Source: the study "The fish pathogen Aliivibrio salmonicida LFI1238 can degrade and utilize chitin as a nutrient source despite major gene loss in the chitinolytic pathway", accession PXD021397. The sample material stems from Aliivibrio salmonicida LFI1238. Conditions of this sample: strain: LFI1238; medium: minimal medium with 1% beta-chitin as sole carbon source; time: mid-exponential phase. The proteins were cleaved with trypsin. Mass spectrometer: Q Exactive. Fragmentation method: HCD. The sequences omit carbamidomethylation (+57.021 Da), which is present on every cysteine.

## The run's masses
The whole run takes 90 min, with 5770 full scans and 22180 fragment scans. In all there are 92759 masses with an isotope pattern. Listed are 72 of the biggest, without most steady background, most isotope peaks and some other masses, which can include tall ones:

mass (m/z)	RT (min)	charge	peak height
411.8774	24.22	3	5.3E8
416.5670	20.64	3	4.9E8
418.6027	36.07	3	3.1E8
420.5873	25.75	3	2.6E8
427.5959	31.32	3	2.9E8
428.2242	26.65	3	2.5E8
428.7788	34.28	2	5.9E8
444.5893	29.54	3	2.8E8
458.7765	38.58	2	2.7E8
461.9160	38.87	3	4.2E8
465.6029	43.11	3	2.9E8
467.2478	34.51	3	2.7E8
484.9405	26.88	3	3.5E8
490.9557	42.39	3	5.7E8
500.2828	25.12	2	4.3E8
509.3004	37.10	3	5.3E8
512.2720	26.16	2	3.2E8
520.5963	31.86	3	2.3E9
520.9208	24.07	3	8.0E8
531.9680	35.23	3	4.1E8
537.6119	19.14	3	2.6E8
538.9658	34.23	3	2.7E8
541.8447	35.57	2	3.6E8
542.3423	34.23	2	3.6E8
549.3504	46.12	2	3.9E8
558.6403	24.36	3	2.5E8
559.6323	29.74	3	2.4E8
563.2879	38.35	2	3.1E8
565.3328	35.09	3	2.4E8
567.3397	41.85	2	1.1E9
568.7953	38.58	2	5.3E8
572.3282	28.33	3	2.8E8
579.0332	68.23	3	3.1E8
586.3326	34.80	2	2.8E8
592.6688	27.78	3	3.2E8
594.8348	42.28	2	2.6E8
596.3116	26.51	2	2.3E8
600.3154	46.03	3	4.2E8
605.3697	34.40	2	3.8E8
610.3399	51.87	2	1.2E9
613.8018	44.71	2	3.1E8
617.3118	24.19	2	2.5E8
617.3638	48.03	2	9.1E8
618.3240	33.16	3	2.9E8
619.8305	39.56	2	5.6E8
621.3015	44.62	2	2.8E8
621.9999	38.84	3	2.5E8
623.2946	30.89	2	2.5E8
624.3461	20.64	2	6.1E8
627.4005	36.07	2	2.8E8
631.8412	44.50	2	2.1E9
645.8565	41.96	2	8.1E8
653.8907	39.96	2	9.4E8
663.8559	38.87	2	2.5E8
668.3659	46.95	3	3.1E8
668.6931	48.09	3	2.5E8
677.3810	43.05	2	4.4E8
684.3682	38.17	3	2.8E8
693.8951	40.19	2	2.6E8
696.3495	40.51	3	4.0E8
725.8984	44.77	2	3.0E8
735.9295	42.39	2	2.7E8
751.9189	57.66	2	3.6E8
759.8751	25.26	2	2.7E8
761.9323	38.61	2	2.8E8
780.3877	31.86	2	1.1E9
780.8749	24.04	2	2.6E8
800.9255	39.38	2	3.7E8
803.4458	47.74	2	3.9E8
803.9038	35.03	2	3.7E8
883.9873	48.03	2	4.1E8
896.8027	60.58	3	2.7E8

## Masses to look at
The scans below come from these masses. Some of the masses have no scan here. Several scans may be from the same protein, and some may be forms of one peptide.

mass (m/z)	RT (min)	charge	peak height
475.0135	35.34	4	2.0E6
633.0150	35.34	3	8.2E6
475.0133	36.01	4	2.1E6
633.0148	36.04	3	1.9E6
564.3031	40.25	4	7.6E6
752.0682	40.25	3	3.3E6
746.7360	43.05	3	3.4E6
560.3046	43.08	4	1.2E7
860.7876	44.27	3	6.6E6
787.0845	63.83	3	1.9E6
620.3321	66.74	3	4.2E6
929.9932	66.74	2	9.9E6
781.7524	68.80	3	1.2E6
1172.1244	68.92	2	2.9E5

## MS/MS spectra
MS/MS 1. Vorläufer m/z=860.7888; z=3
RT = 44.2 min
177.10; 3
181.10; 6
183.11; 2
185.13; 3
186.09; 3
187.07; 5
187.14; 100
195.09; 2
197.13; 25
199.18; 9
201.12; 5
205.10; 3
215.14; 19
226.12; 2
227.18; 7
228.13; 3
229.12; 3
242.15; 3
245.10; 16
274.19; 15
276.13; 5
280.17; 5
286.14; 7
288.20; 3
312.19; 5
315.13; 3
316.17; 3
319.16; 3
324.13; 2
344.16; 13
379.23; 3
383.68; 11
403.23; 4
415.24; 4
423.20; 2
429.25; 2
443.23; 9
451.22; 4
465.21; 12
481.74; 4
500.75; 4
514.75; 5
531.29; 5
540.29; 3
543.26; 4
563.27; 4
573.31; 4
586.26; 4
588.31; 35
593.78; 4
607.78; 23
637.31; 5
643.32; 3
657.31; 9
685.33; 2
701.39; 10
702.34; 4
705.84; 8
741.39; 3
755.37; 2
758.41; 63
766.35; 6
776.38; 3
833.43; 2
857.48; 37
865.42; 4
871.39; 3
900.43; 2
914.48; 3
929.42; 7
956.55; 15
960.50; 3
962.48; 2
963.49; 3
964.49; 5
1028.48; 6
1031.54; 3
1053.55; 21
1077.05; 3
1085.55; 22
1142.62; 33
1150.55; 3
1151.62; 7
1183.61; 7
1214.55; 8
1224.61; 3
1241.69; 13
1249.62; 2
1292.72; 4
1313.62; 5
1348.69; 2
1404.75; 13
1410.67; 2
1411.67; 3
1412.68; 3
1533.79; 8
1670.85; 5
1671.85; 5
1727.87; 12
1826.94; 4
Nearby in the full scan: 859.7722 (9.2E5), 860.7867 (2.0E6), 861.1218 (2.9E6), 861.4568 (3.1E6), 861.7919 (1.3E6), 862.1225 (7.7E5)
Fragment matches:
ion	m/z
internal-GQ	186.09
internal-GE	187.07
a2	187.14
internal-GH	195.09
b2-18	197.13
internal-EV-28	201.12
b2	215.14
internal-GIG	228.13
internal-EV	229.12
internal-PM[Oxidation]	245.10
y2	274.19
internal-VGE	286.14
b3	312.19
internal-GQE	315.13
internal-GHE	324.13
internal-VPM[Oxidation]	344.16
y3	403.23
internal-VGHE	423.20
y8(2+)	429.25
internal-VPM[Oxidation]V	443.23
y4	531.29
internal-PVPM[Oxidation]V	540.29
y5	588.31
internal-PM[Oxidation]VVGH	637.31
y6	701.39
y7-17	741.39
y7	758.41
y8	857.48
y9	956.55
y20-64(2+)	1053.55
y20-17(2+)	1077.05
y20(2+)	1085.55
y11	1142.62
y22-64(2+)	1151.62
y22(2+)	1183.61
y12	1241.69
y13	1404.75
y14	1533.79
y15	1670.85
y15 isotope	1671.85
y16	1727.87
y17	1826.94
Match: TIPVPM[Oxidation]VVGHEYVGEVVGIGQEVR
Conf.: high
Protein: L-threonine 3-dehydrogenase (tdh, B6ESA4)

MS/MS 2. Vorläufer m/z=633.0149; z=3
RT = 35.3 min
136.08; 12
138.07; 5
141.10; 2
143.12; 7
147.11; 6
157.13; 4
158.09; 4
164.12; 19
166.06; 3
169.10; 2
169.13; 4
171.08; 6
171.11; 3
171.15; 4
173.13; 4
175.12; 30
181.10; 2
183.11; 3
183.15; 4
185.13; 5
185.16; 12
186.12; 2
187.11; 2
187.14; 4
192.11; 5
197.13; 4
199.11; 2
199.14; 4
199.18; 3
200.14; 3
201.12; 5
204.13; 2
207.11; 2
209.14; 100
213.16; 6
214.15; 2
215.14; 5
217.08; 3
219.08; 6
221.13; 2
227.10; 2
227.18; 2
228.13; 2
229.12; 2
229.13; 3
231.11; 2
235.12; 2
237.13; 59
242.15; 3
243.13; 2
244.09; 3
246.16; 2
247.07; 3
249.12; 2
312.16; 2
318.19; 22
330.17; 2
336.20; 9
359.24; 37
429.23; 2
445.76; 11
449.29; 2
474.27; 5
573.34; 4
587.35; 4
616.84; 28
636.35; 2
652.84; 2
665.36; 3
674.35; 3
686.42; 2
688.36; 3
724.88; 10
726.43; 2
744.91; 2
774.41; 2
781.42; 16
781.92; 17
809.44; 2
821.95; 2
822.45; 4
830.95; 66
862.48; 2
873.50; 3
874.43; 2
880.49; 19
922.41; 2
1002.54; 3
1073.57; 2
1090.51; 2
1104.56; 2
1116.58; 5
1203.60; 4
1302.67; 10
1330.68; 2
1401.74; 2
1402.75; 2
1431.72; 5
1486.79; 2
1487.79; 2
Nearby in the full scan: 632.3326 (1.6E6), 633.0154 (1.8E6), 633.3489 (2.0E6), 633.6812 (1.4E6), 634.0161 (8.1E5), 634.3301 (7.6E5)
Fragment matches:
ion	m/z
internal-LA-28	157.13
y1-17	158.09
internal-VV-28	171.15
y1	175.12
internal-LA	185.13
internal-VI-28	185.16
internal-IT-28	187.14
internal-IT-18	197.13
internal-VV	199.14
internal-LD-28	201.12
a2	209.14
internal-VI	213.16
internal-IT	215.14
internal-TD	217.08
internal-LD	229.12
y2-17	229.13
b2	237.13
internal-NE	244.09
y2	246.16
internal-ITD-18	312.16
b3-18	318.19
internal-ITD	330.17
b3	336.20
y3	359.24
internal-VITD	429.23
y7(2+)	445.76
b4	449.29
y4	474.27
y5	587.35
y10(2+)	616.84
b6	665.36
y11(2+)	674.35
y12(2+)	724.88
y13(2+)	781.42
y13(2+) isotope	781.92
y14-18(2+)	821.95
y14-17(2+)	822.45
y14(2+)	830.95
y7-17	873.50
y15(2+)	880.49
y8-17	1002.54
y9-17	1116.58
y11-17	1330.68
y12-17	1431.72
Match: HVVITDVNEFRLDLAR
Conf.: high
Protein: L-threonine 3-dehydrogenase (tdh, B6ESA4)

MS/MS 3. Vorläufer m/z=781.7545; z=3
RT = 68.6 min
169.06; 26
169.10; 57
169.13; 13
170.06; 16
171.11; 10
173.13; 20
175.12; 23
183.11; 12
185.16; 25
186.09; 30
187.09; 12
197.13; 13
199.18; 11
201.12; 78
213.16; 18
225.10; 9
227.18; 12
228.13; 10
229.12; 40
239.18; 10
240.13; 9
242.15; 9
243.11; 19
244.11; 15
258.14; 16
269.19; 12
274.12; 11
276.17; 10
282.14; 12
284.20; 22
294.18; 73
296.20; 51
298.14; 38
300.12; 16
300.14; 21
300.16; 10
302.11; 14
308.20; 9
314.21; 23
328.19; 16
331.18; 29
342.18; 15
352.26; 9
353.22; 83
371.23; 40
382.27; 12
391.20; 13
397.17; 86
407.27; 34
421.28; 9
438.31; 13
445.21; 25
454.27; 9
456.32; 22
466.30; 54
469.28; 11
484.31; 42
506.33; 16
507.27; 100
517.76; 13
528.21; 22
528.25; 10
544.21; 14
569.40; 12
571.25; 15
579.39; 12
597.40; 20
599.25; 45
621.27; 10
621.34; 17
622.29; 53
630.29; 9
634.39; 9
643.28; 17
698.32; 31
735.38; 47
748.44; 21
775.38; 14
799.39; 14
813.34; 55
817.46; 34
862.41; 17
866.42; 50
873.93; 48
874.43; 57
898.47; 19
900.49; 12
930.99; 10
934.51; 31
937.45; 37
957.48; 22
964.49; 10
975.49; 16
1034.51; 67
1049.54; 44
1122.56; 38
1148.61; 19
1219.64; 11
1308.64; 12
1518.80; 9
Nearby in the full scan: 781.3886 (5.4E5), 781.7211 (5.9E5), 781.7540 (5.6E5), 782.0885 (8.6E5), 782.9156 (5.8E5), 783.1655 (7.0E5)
Fragment matches:
ion	m/z
a2	173.13
b2-18	183.11
b2	201.12
y2-18	276.17
internal-PPS	282.14
internal-LLG	284.20
y2	294.18
b3-18	296.20
internal-PSD	300.12
internal-IPP	308.20
b3	314.21
internal-NQV	342.18
internal-SLLG	371.23
internal-PPSD	397.17
y3	407.27
a5	456.32
b5-18	466.30
b5	484.31
y4	506.33
internal-PPSDM	528.21
internal-DWNQ	544.21
a6	569.40
b6-18	579.39
b6	597.40
internal-PPSDMA	599.25
y5	634.39
y6	748.44
y15(2+)	873.93
y15(2+) isotope	874.43
y7	934.51
y8	1049.54
y9	1148.61
y10	1219.64
Match: ISLLGIPPSDMAVDWNQVIFK
Conf.: high
Protein: L-threonine 3-dehydrogenase (tdh, B6ESA4)

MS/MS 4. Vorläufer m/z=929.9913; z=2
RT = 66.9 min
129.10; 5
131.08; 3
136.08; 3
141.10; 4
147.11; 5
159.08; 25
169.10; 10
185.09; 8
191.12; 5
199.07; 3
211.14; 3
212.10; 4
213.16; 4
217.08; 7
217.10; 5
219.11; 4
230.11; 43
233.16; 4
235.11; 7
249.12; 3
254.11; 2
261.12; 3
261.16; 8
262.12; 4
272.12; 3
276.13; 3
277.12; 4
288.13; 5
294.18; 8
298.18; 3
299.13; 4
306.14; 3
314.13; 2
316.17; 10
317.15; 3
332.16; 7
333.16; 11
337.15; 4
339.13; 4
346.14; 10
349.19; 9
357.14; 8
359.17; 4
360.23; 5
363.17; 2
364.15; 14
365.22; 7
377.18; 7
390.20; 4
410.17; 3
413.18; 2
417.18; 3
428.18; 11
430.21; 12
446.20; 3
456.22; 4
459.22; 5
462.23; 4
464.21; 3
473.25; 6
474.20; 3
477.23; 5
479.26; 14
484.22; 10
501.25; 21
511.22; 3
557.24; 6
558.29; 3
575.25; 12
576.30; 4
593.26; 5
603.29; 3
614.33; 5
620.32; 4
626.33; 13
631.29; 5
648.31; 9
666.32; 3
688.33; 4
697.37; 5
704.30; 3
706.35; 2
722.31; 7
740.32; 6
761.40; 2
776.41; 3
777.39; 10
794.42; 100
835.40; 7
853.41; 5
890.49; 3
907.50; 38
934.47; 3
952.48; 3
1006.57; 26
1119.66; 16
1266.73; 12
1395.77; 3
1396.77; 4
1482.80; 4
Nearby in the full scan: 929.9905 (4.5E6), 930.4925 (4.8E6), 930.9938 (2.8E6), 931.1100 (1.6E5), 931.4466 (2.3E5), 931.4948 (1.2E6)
Fragment matches:
ion	m/z
y1-18	129.10
a2	131.08
internal-PA-28	141.10
y1	147.11
b2	159.08
internal-PA	169.10
internal-AF-28	191.12
internal-SE-18	199.07
internal-IP	211.14
b3-18	212.10
internal-LV	213.16
internal-SE	217.08
internal-FS-18	217.10
internal-AF	219.11
b3	230.11
internal-FL-28	233.16
internal-FS	235.11
internal-EF-28	249.12
internal-FL	261.16
internal-FN	262.12
internal-GAF	276.13
internal-EF	277.12
internal-AFS-18	288.13
y2	294.18
internal-AFS	306.14
internal-PAF	316.17
internal-AFN	333.16
internal-FSE-18	346.14
a4	349.19
b4-18	359.17
internal-FLV	360.23
internal-GAFS	363.17
internal-FSE	364.15
y3	365.22
b4	377.18
internal-EFL	390.20
internal-PAFN	430.21
b5-18	446.20
y4-17	462.23
b5	464.21
internal-SEFL	477.23
y4	479.26
internal-PAFNA	501.25
internal-FSEF	511.22
b6-18	575.25
b6	593.26
y5	626.33
internal-PAFNAF	648.31
y6	697.37
b7-18	722.31
b7	740.32
y7-17	777.39
y7	794.42
b8-18	835.40
b8	853.41
y8	907.50
b9-18	934.47
b9	952.48
y9	1006.57
y10	1119.66
y11	1266.73
y12	1395.77
y12 isotope	1396.77
y13	1482.80
Match: TGAFSEFLVIPAFNAFK
Conf.: high
Protein: L-threonine 3-dehydrogenase (tdh, B6ESA4)

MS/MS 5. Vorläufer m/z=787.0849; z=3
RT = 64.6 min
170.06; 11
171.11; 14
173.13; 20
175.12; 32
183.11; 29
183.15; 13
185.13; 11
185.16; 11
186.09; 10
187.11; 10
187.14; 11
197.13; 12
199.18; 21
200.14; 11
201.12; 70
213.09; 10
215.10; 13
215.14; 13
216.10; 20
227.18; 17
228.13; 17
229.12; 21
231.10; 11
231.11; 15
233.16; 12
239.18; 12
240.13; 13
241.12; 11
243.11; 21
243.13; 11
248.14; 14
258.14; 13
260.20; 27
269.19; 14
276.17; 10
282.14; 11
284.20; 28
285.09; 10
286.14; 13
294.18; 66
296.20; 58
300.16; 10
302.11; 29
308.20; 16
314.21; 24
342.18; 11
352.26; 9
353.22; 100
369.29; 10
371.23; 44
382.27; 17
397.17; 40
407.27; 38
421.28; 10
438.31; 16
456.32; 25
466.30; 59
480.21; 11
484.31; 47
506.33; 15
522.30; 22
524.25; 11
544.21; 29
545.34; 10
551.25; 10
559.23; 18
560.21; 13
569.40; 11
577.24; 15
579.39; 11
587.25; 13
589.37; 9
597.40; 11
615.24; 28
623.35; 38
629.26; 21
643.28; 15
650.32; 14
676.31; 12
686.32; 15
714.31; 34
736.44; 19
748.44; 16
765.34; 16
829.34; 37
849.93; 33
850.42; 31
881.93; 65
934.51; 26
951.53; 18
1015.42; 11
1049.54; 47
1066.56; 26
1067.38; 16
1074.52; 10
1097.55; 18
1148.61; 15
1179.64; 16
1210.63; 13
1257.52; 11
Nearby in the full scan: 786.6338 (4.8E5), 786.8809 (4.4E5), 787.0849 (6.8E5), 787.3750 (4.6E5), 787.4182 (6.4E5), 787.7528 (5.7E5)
Against scan 3, the neutral mass is about 15.99 Da heavier. The peaks in common include scan 3's b6, y2, y3, y4, y6, y7, y8 and y9. Shifted by that mass, divided by the ion's charge: that scan's y15(2+) to 881.93.
Fragment matches:
ion	m/z
a2	173.13
b2-18	183.11
b2	201.12
y2-18	276.17
internal-PPS	282.14
internal-LLG	284.20
internal-AVD	286.14
y2	294.18
b3-18	296.20
internal-IPP	308.20
b3	314.21
internal-NQV	342.18
internal-SLLG	371.23
internal-PPSD	397.17
y3	407.27
a5	456.32
b5-18	466.30
b5	484.31
y4	506.33
internal-PPSDM[Oxidation]	544.21
a6	569.40
b6-18	579.39
b6	597.40
internal-PPSDM[Oxidation]A	615.24
y6	748.44
y15-64(2+)	849.93
y15(2+)	881.93
y7	934.51
y8	1049.54
y9	1148.61
Match: ISLLGIPPSDM[Oxidation]AVDWNQVIFK
Conf.: high
Protein: L-threonine 3-dehydrogenase (tdh, B6ESA4)
Likely co-fragmented peptide: QFWDVVDGLYNTELFNKDNNGEWVLK/4 at m/z 786.63, with y2 260.20, y4 545.34, b4 577.24, b5 676.31, y9 1074.52

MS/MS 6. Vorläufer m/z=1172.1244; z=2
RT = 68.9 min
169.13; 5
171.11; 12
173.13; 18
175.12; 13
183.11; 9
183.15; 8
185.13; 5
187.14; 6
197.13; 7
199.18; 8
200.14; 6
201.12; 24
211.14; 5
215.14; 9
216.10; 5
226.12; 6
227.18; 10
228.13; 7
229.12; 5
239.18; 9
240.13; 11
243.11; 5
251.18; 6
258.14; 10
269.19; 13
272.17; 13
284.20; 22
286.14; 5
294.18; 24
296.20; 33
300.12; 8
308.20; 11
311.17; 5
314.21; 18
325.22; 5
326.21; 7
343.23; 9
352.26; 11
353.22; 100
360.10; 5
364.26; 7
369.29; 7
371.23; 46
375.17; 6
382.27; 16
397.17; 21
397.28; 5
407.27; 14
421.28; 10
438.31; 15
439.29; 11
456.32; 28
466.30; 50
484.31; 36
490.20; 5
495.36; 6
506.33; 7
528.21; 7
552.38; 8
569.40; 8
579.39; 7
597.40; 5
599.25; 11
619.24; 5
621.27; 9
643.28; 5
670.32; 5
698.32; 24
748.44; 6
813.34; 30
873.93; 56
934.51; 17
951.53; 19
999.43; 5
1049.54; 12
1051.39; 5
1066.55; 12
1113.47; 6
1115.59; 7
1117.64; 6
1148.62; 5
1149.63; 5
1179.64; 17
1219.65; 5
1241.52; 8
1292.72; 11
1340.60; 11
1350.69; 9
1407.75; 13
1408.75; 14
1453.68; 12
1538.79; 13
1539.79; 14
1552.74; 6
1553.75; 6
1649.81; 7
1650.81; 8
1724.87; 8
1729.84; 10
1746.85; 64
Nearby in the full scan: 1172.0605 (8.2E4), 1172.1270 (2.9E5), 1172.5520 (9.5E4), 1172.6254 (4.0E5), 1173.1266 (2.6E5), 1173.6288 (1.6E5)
The same neutral mass as scan 3, at another charge and at about the same time. Shared peaks include scan 3's y2, y3, y4, y6, y7, y8, y10 and y15(2+).
Fragment matches:
ion	m/z
a2	173.13
b2-18	183.11
b2	201.12
internal-LLG	284.20
internal-AVD	286.14
y2	294.18
b3-18	296.20
internal-PSD	300.12
internal-IPP	308.20
b3	314.21
internal-SLLG	371.23
internal-PPSD	397.17
internal-LLGI	397.28
y3	407.27
a5	456.32
b5-18	466.30
b5	484.31
y4	506.33
internal-PPSDM	528.21
a6	569.40
b6-18	579.39
b6	597.40
internal-PPSDMA	599.25
y6	748.44
y15(2+)	873.93
y7	934.51
y8	1049.54
y20(2+)	1115.59
y10	1219.65
y11	1350.69
y13	1552.74
y13 isotope	1553.75
y14	1649.81
y14 isotope	1650.81
y15-17	1729.84
y15	1746.85
Match: ISLLGIPPSDMAVDWNQVIFK
Conf.: high
Protein: L-threonine 3-dehydrogenase (tdh, B6ESA4)

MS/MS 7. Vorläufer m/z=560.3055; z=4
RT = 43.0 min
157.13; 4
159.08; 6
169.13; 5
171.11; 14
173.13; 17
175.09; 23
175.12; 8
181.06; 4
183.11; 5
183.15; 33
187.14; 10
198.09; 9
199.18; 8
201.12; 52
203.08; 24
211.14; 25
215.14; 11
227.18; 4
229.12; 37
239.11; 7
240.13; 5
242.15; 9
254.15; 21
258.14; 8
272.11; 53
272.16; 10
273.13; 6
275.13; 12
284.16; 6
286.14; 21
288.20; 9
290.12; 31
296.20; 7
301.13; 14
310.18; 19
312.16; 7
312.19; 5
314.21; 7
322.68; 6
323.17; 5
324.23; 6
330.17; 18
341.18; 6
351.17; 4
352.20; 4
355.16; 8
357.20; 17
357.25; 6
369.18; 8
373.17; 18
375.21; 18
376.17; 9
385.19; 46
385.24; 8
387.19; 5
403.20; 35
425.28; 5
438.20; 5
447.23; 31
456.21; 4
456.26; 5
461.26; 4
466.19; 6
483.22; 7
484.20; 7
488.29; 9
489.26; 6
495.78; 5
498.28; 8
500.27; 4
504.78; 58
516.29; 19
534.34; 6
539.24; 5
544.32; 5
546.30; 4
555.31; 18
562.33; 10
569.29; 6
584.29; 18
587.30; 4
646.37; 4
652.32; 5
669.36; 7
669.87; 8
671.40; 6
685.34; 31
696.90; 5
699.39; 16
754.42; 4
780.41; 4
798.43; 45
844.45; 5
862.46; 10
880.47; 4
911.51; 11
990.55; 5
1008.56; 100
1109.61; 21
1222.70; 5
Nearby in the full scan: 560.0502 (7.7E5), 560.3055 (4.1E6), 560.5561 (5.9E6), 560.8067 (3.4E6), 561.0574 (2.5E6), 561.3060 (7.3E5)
Fragment matches:
ion	m/z
internal-AS	159.08
internal-GL	171.11
internal-SL-28	173.13
a2	175.09
internal-SL-18	183.11
internal-PI-28	183.15
internal-LT-28	187.14
internal-LI-28	199.18
internal-SL	201.12
b2	203.08
internal-PI	211.14
internal-LT	215.14
internal-LI	227.18
y5(3+)	229.12
internal-TH	239.11
internal-SGL-18	240.13
internal-IQ	242.15
internal-ASL-18	254.15
internal-SGL	258.14
b3-18	272.11
internal-ASL	272.16
internal-HY-28	273.13
internal-HH	275.13
internal-GLD	286.14
b3	290.12
internal-SLI-18	296.20
internal-HY	301.13
y2	310.18
internal-DLT-18	312.16
internal-LTP	312.19
internal-SLI	314.21
internal-PII	324.23
internal-DLT	330.17
internal-ITH	352.20
internal-SGLD	373.17
a4	375.21
internal-THH	376.17
b4-18	385.19
internal-ASLI	385.24
b4	403.20
internal-LTPI	425.28
y3	447.23
y7(2+)	456.26
a5	488.29
internal-ITHH	489.26
y8-18(2+)	495.78
b5-18	498.28
y8(2+)	504.78
b5	516.29
internal-THHY	539.24
y9-18(2+)	546.30
y9(2+)	555.31
internal-PIITH	562.33
y4	584.29
y11(2+)	669.36
y11(2+) isotope	669.87
y5	685.34
internal-PIITHH	699.39
y13(2+)	754.42
y6-18	780.41
y6	798.43
y7	911.51
y8-18	990.55
y8	1008.56
y9	1109.61
y10	1222.70
Match: MASLIQSGLDLTPIITHHYK
Conf.: high
Protein: L-threonine 3-dehydrogenase (tdh, B6ESA4)

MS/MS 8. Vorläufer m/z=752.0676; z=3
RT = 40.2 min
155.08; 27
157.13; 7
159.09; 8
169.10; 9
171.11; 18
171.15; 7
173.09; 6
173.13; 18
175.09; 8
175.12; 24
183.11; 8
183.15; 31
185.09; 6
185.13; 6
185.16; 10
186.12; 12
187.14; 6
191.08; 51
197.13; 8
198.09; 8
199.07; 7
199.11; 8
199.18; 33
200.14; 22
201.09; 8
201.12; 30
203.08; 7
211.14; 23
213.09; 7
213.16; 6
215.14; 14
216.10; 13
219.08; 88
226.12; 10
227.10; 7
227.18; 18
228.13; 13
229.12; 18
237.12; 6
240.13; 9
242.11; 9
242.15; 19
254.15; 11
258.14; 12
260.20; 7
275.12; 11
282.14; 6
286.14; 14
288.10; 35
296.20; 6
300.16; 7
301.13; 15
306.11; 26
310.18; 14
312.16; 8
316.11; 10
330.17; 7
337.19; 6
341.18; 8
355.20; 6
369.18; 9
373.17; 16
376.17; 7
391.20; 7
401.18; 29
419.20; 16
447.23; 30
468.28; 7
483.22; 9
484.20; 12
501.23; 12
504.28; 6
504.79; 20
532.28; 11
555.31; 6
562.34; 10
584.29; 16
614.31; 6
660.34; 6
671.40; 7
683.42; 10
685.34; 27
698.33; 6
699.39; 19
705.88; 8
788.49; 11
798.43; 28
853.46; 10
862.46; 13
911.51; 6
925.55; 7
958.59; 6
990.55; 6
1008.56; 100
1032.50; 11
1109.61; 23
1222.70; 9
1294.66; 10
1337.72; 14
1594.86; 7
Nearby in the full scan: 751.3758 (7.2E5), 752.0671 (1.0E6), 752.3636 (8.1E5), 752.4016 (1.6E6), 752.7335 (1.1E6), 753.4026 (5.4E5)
Compared with scan 7, this peptide measures about 15.99 Da heavier. Recurring here: scan 7's y5, y6, y7, y8, y8(2+), y9, y9(2+) and y10. Shifted by that mass: that scan's b2 to 219.08, b3 to 306.11, b4 to 419.20, b5 to 532.28.
Fragment matches:
ion	m/z
b2-64	155.08
internal-GL	171.11
internal-SL-28	173.13
internal-SL-18	183.11
internal-PI-28	183.15
internal-LT-28	187.14
a2	191.08
internal-LT-18	197.13
internal-QS-18	198.09
internal-TP	199.11
internal-LI-28	199.18
internal-SL	201.12
internal-PI	211.14
internal-LT	215.14
internal-QS	216.10
b2	219.08
internal-LI	227.18
internal-LD	229.12
internal-SGL-18	240.13
b3-64	242.11
internal-IQ	242.15
internal-SGL	258.14
internal-HH	275.12
internal-GLD	286.14
b3-18	288.10
internal-HY	301.13
b3	306.11
y2	310.18
internal-DLT-18	312.16
internal-DLT	330.17
b4-64	355.20
internal-SGLD	373.17
internal-THH	376.17
y6-17(2+)	391.20
b4-18	401.18
b4	419.20
y3	447.23
b5-64	468.28
a5	504.28
y8(2+)	504.79
b5	532.28
y9(2+)	555.31
internal-PIITH	562.34
y4	584.29
b6	660.34
y5	685.34
internal-PIITHH	699.39
y6	798.43
y15-17(2+)	853.46
y7	911.51
y8-18	990.55
y8	1008.56
b10	1032.50
y9	1109.61
y10	1222.70
y11	1337.72
y14	1594.86
Match: M[Oxidation]ASLIQSGLDLTPIITHHYK
Conf.: high
Protein: L-threonine 3-dehydrogenase (tdh, B6ESA4)

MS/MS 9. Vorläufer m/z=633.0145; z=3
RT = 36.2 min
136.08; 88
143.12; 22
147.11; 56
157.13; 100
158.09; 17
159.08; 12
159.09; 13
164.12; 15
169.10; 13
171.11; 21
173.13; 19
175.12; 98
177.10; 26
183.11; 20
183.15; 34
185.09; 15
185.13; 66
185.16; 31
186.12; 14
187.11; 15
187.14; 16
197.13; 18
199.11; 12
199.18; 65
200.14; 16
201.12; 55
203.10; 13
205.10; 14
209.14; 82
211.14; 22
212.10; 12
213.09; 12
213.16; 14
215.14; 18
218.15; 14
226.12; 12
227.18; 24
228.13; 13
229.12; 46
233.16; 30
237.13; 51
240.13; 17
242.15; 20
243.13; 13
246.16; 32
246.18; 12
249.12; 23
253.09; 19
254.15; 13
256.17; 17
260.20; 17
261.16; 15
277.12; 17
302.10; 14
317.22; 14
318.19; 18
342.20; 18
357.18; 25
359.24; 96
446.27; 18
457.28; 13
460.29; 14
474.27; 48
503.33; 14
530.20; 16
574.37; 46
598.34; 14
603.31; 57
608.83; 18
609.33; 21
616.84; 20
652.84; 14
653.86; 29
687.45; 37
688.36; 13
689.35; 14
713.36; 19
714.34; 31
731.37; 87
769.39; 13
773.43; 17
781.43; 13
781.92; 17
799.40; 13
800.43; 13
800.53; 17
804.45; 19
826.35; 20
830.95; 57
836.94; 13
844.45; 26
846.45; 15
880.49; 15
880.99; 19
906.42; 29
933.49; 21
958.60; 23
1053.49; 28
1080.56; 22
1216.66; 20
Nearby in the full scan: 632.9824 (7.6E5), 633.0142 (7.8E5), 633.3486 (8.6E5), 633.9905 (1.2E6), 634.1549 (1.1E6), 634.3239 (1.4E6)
Same precursor as scan 2. Recurring here: scan 2's b2, y1, y2, y3, y4, y10(2+), y14(2+) and y15(2+).
Fragment matches:
ion	m/z
y1-17	158.09
y1	175.12
a2	209.14
b2	237.13
y2	246.16
b3-18	318.19
internal-LDL	342.20
y3	359.24
y4	474.27
y10(2+)	616.84
y14(2+)	830.95
y15(2+)	880.49
y15(2+) isotope	880.99
Match: HVVITDVNEFRLDLAR
Conf.: high
Protein: L-threonine 3-dehydrogenase (tdh, B6ESA4)

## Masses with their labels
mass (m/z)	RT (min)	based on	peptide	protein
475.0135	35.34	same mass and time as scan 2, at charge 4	HVVITDVNEFRLDLAR	tdh
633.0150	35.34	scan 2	HVVITDVNEFRLDLAR	tdh
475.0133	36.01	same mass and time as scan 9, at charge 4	HVVITDVNEFRLDLAR	tdh
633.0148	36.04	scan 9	HVVITDVNEFRLDLAR	tdh
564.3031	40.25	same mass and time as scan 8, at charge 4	M[Oxidation]ASLIQSGLDLTPIITHHYK	tdh
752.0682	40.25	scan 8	M[Oxidation]ASLIQSGLDLTPIITHHYK	tdh
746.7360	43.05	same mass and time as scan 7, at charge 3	MASLIQSGLDLTPIITHHYK	tdh
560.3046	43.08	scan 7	MASLIQSGLDLTPIITHHYK	tdh
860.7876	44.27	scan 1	TIPVPM[Oxidation]VVGHEYVGEVVGIGQEVR	tdh
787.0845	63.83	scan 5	ISLLGIPPSDM[Oxidation]AVDWNQVIFK	tdh
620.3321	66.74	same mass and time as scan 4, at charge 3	TGAFSEFLVIPAFNAFK	tdh
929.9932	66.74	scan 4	TGAFSEFLVIPAFNAFK	tdh
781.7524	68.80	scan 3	ISLLGIPPSDMAVDWNQVIFK	tdh
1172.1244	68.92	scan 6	ISLLGIPPSDMAVDWNQVIFK	tdh

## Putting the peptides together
- Scans 1, 2, 3, 4, 5, 6, 7, 8 and 9: 5 peptides of L-threonine 3-dehydrogenase (tdh, B6ESA4). These scans cover residues 56-79, 120-136, 192-207, 261-281 and 300-319 of its 343 residues.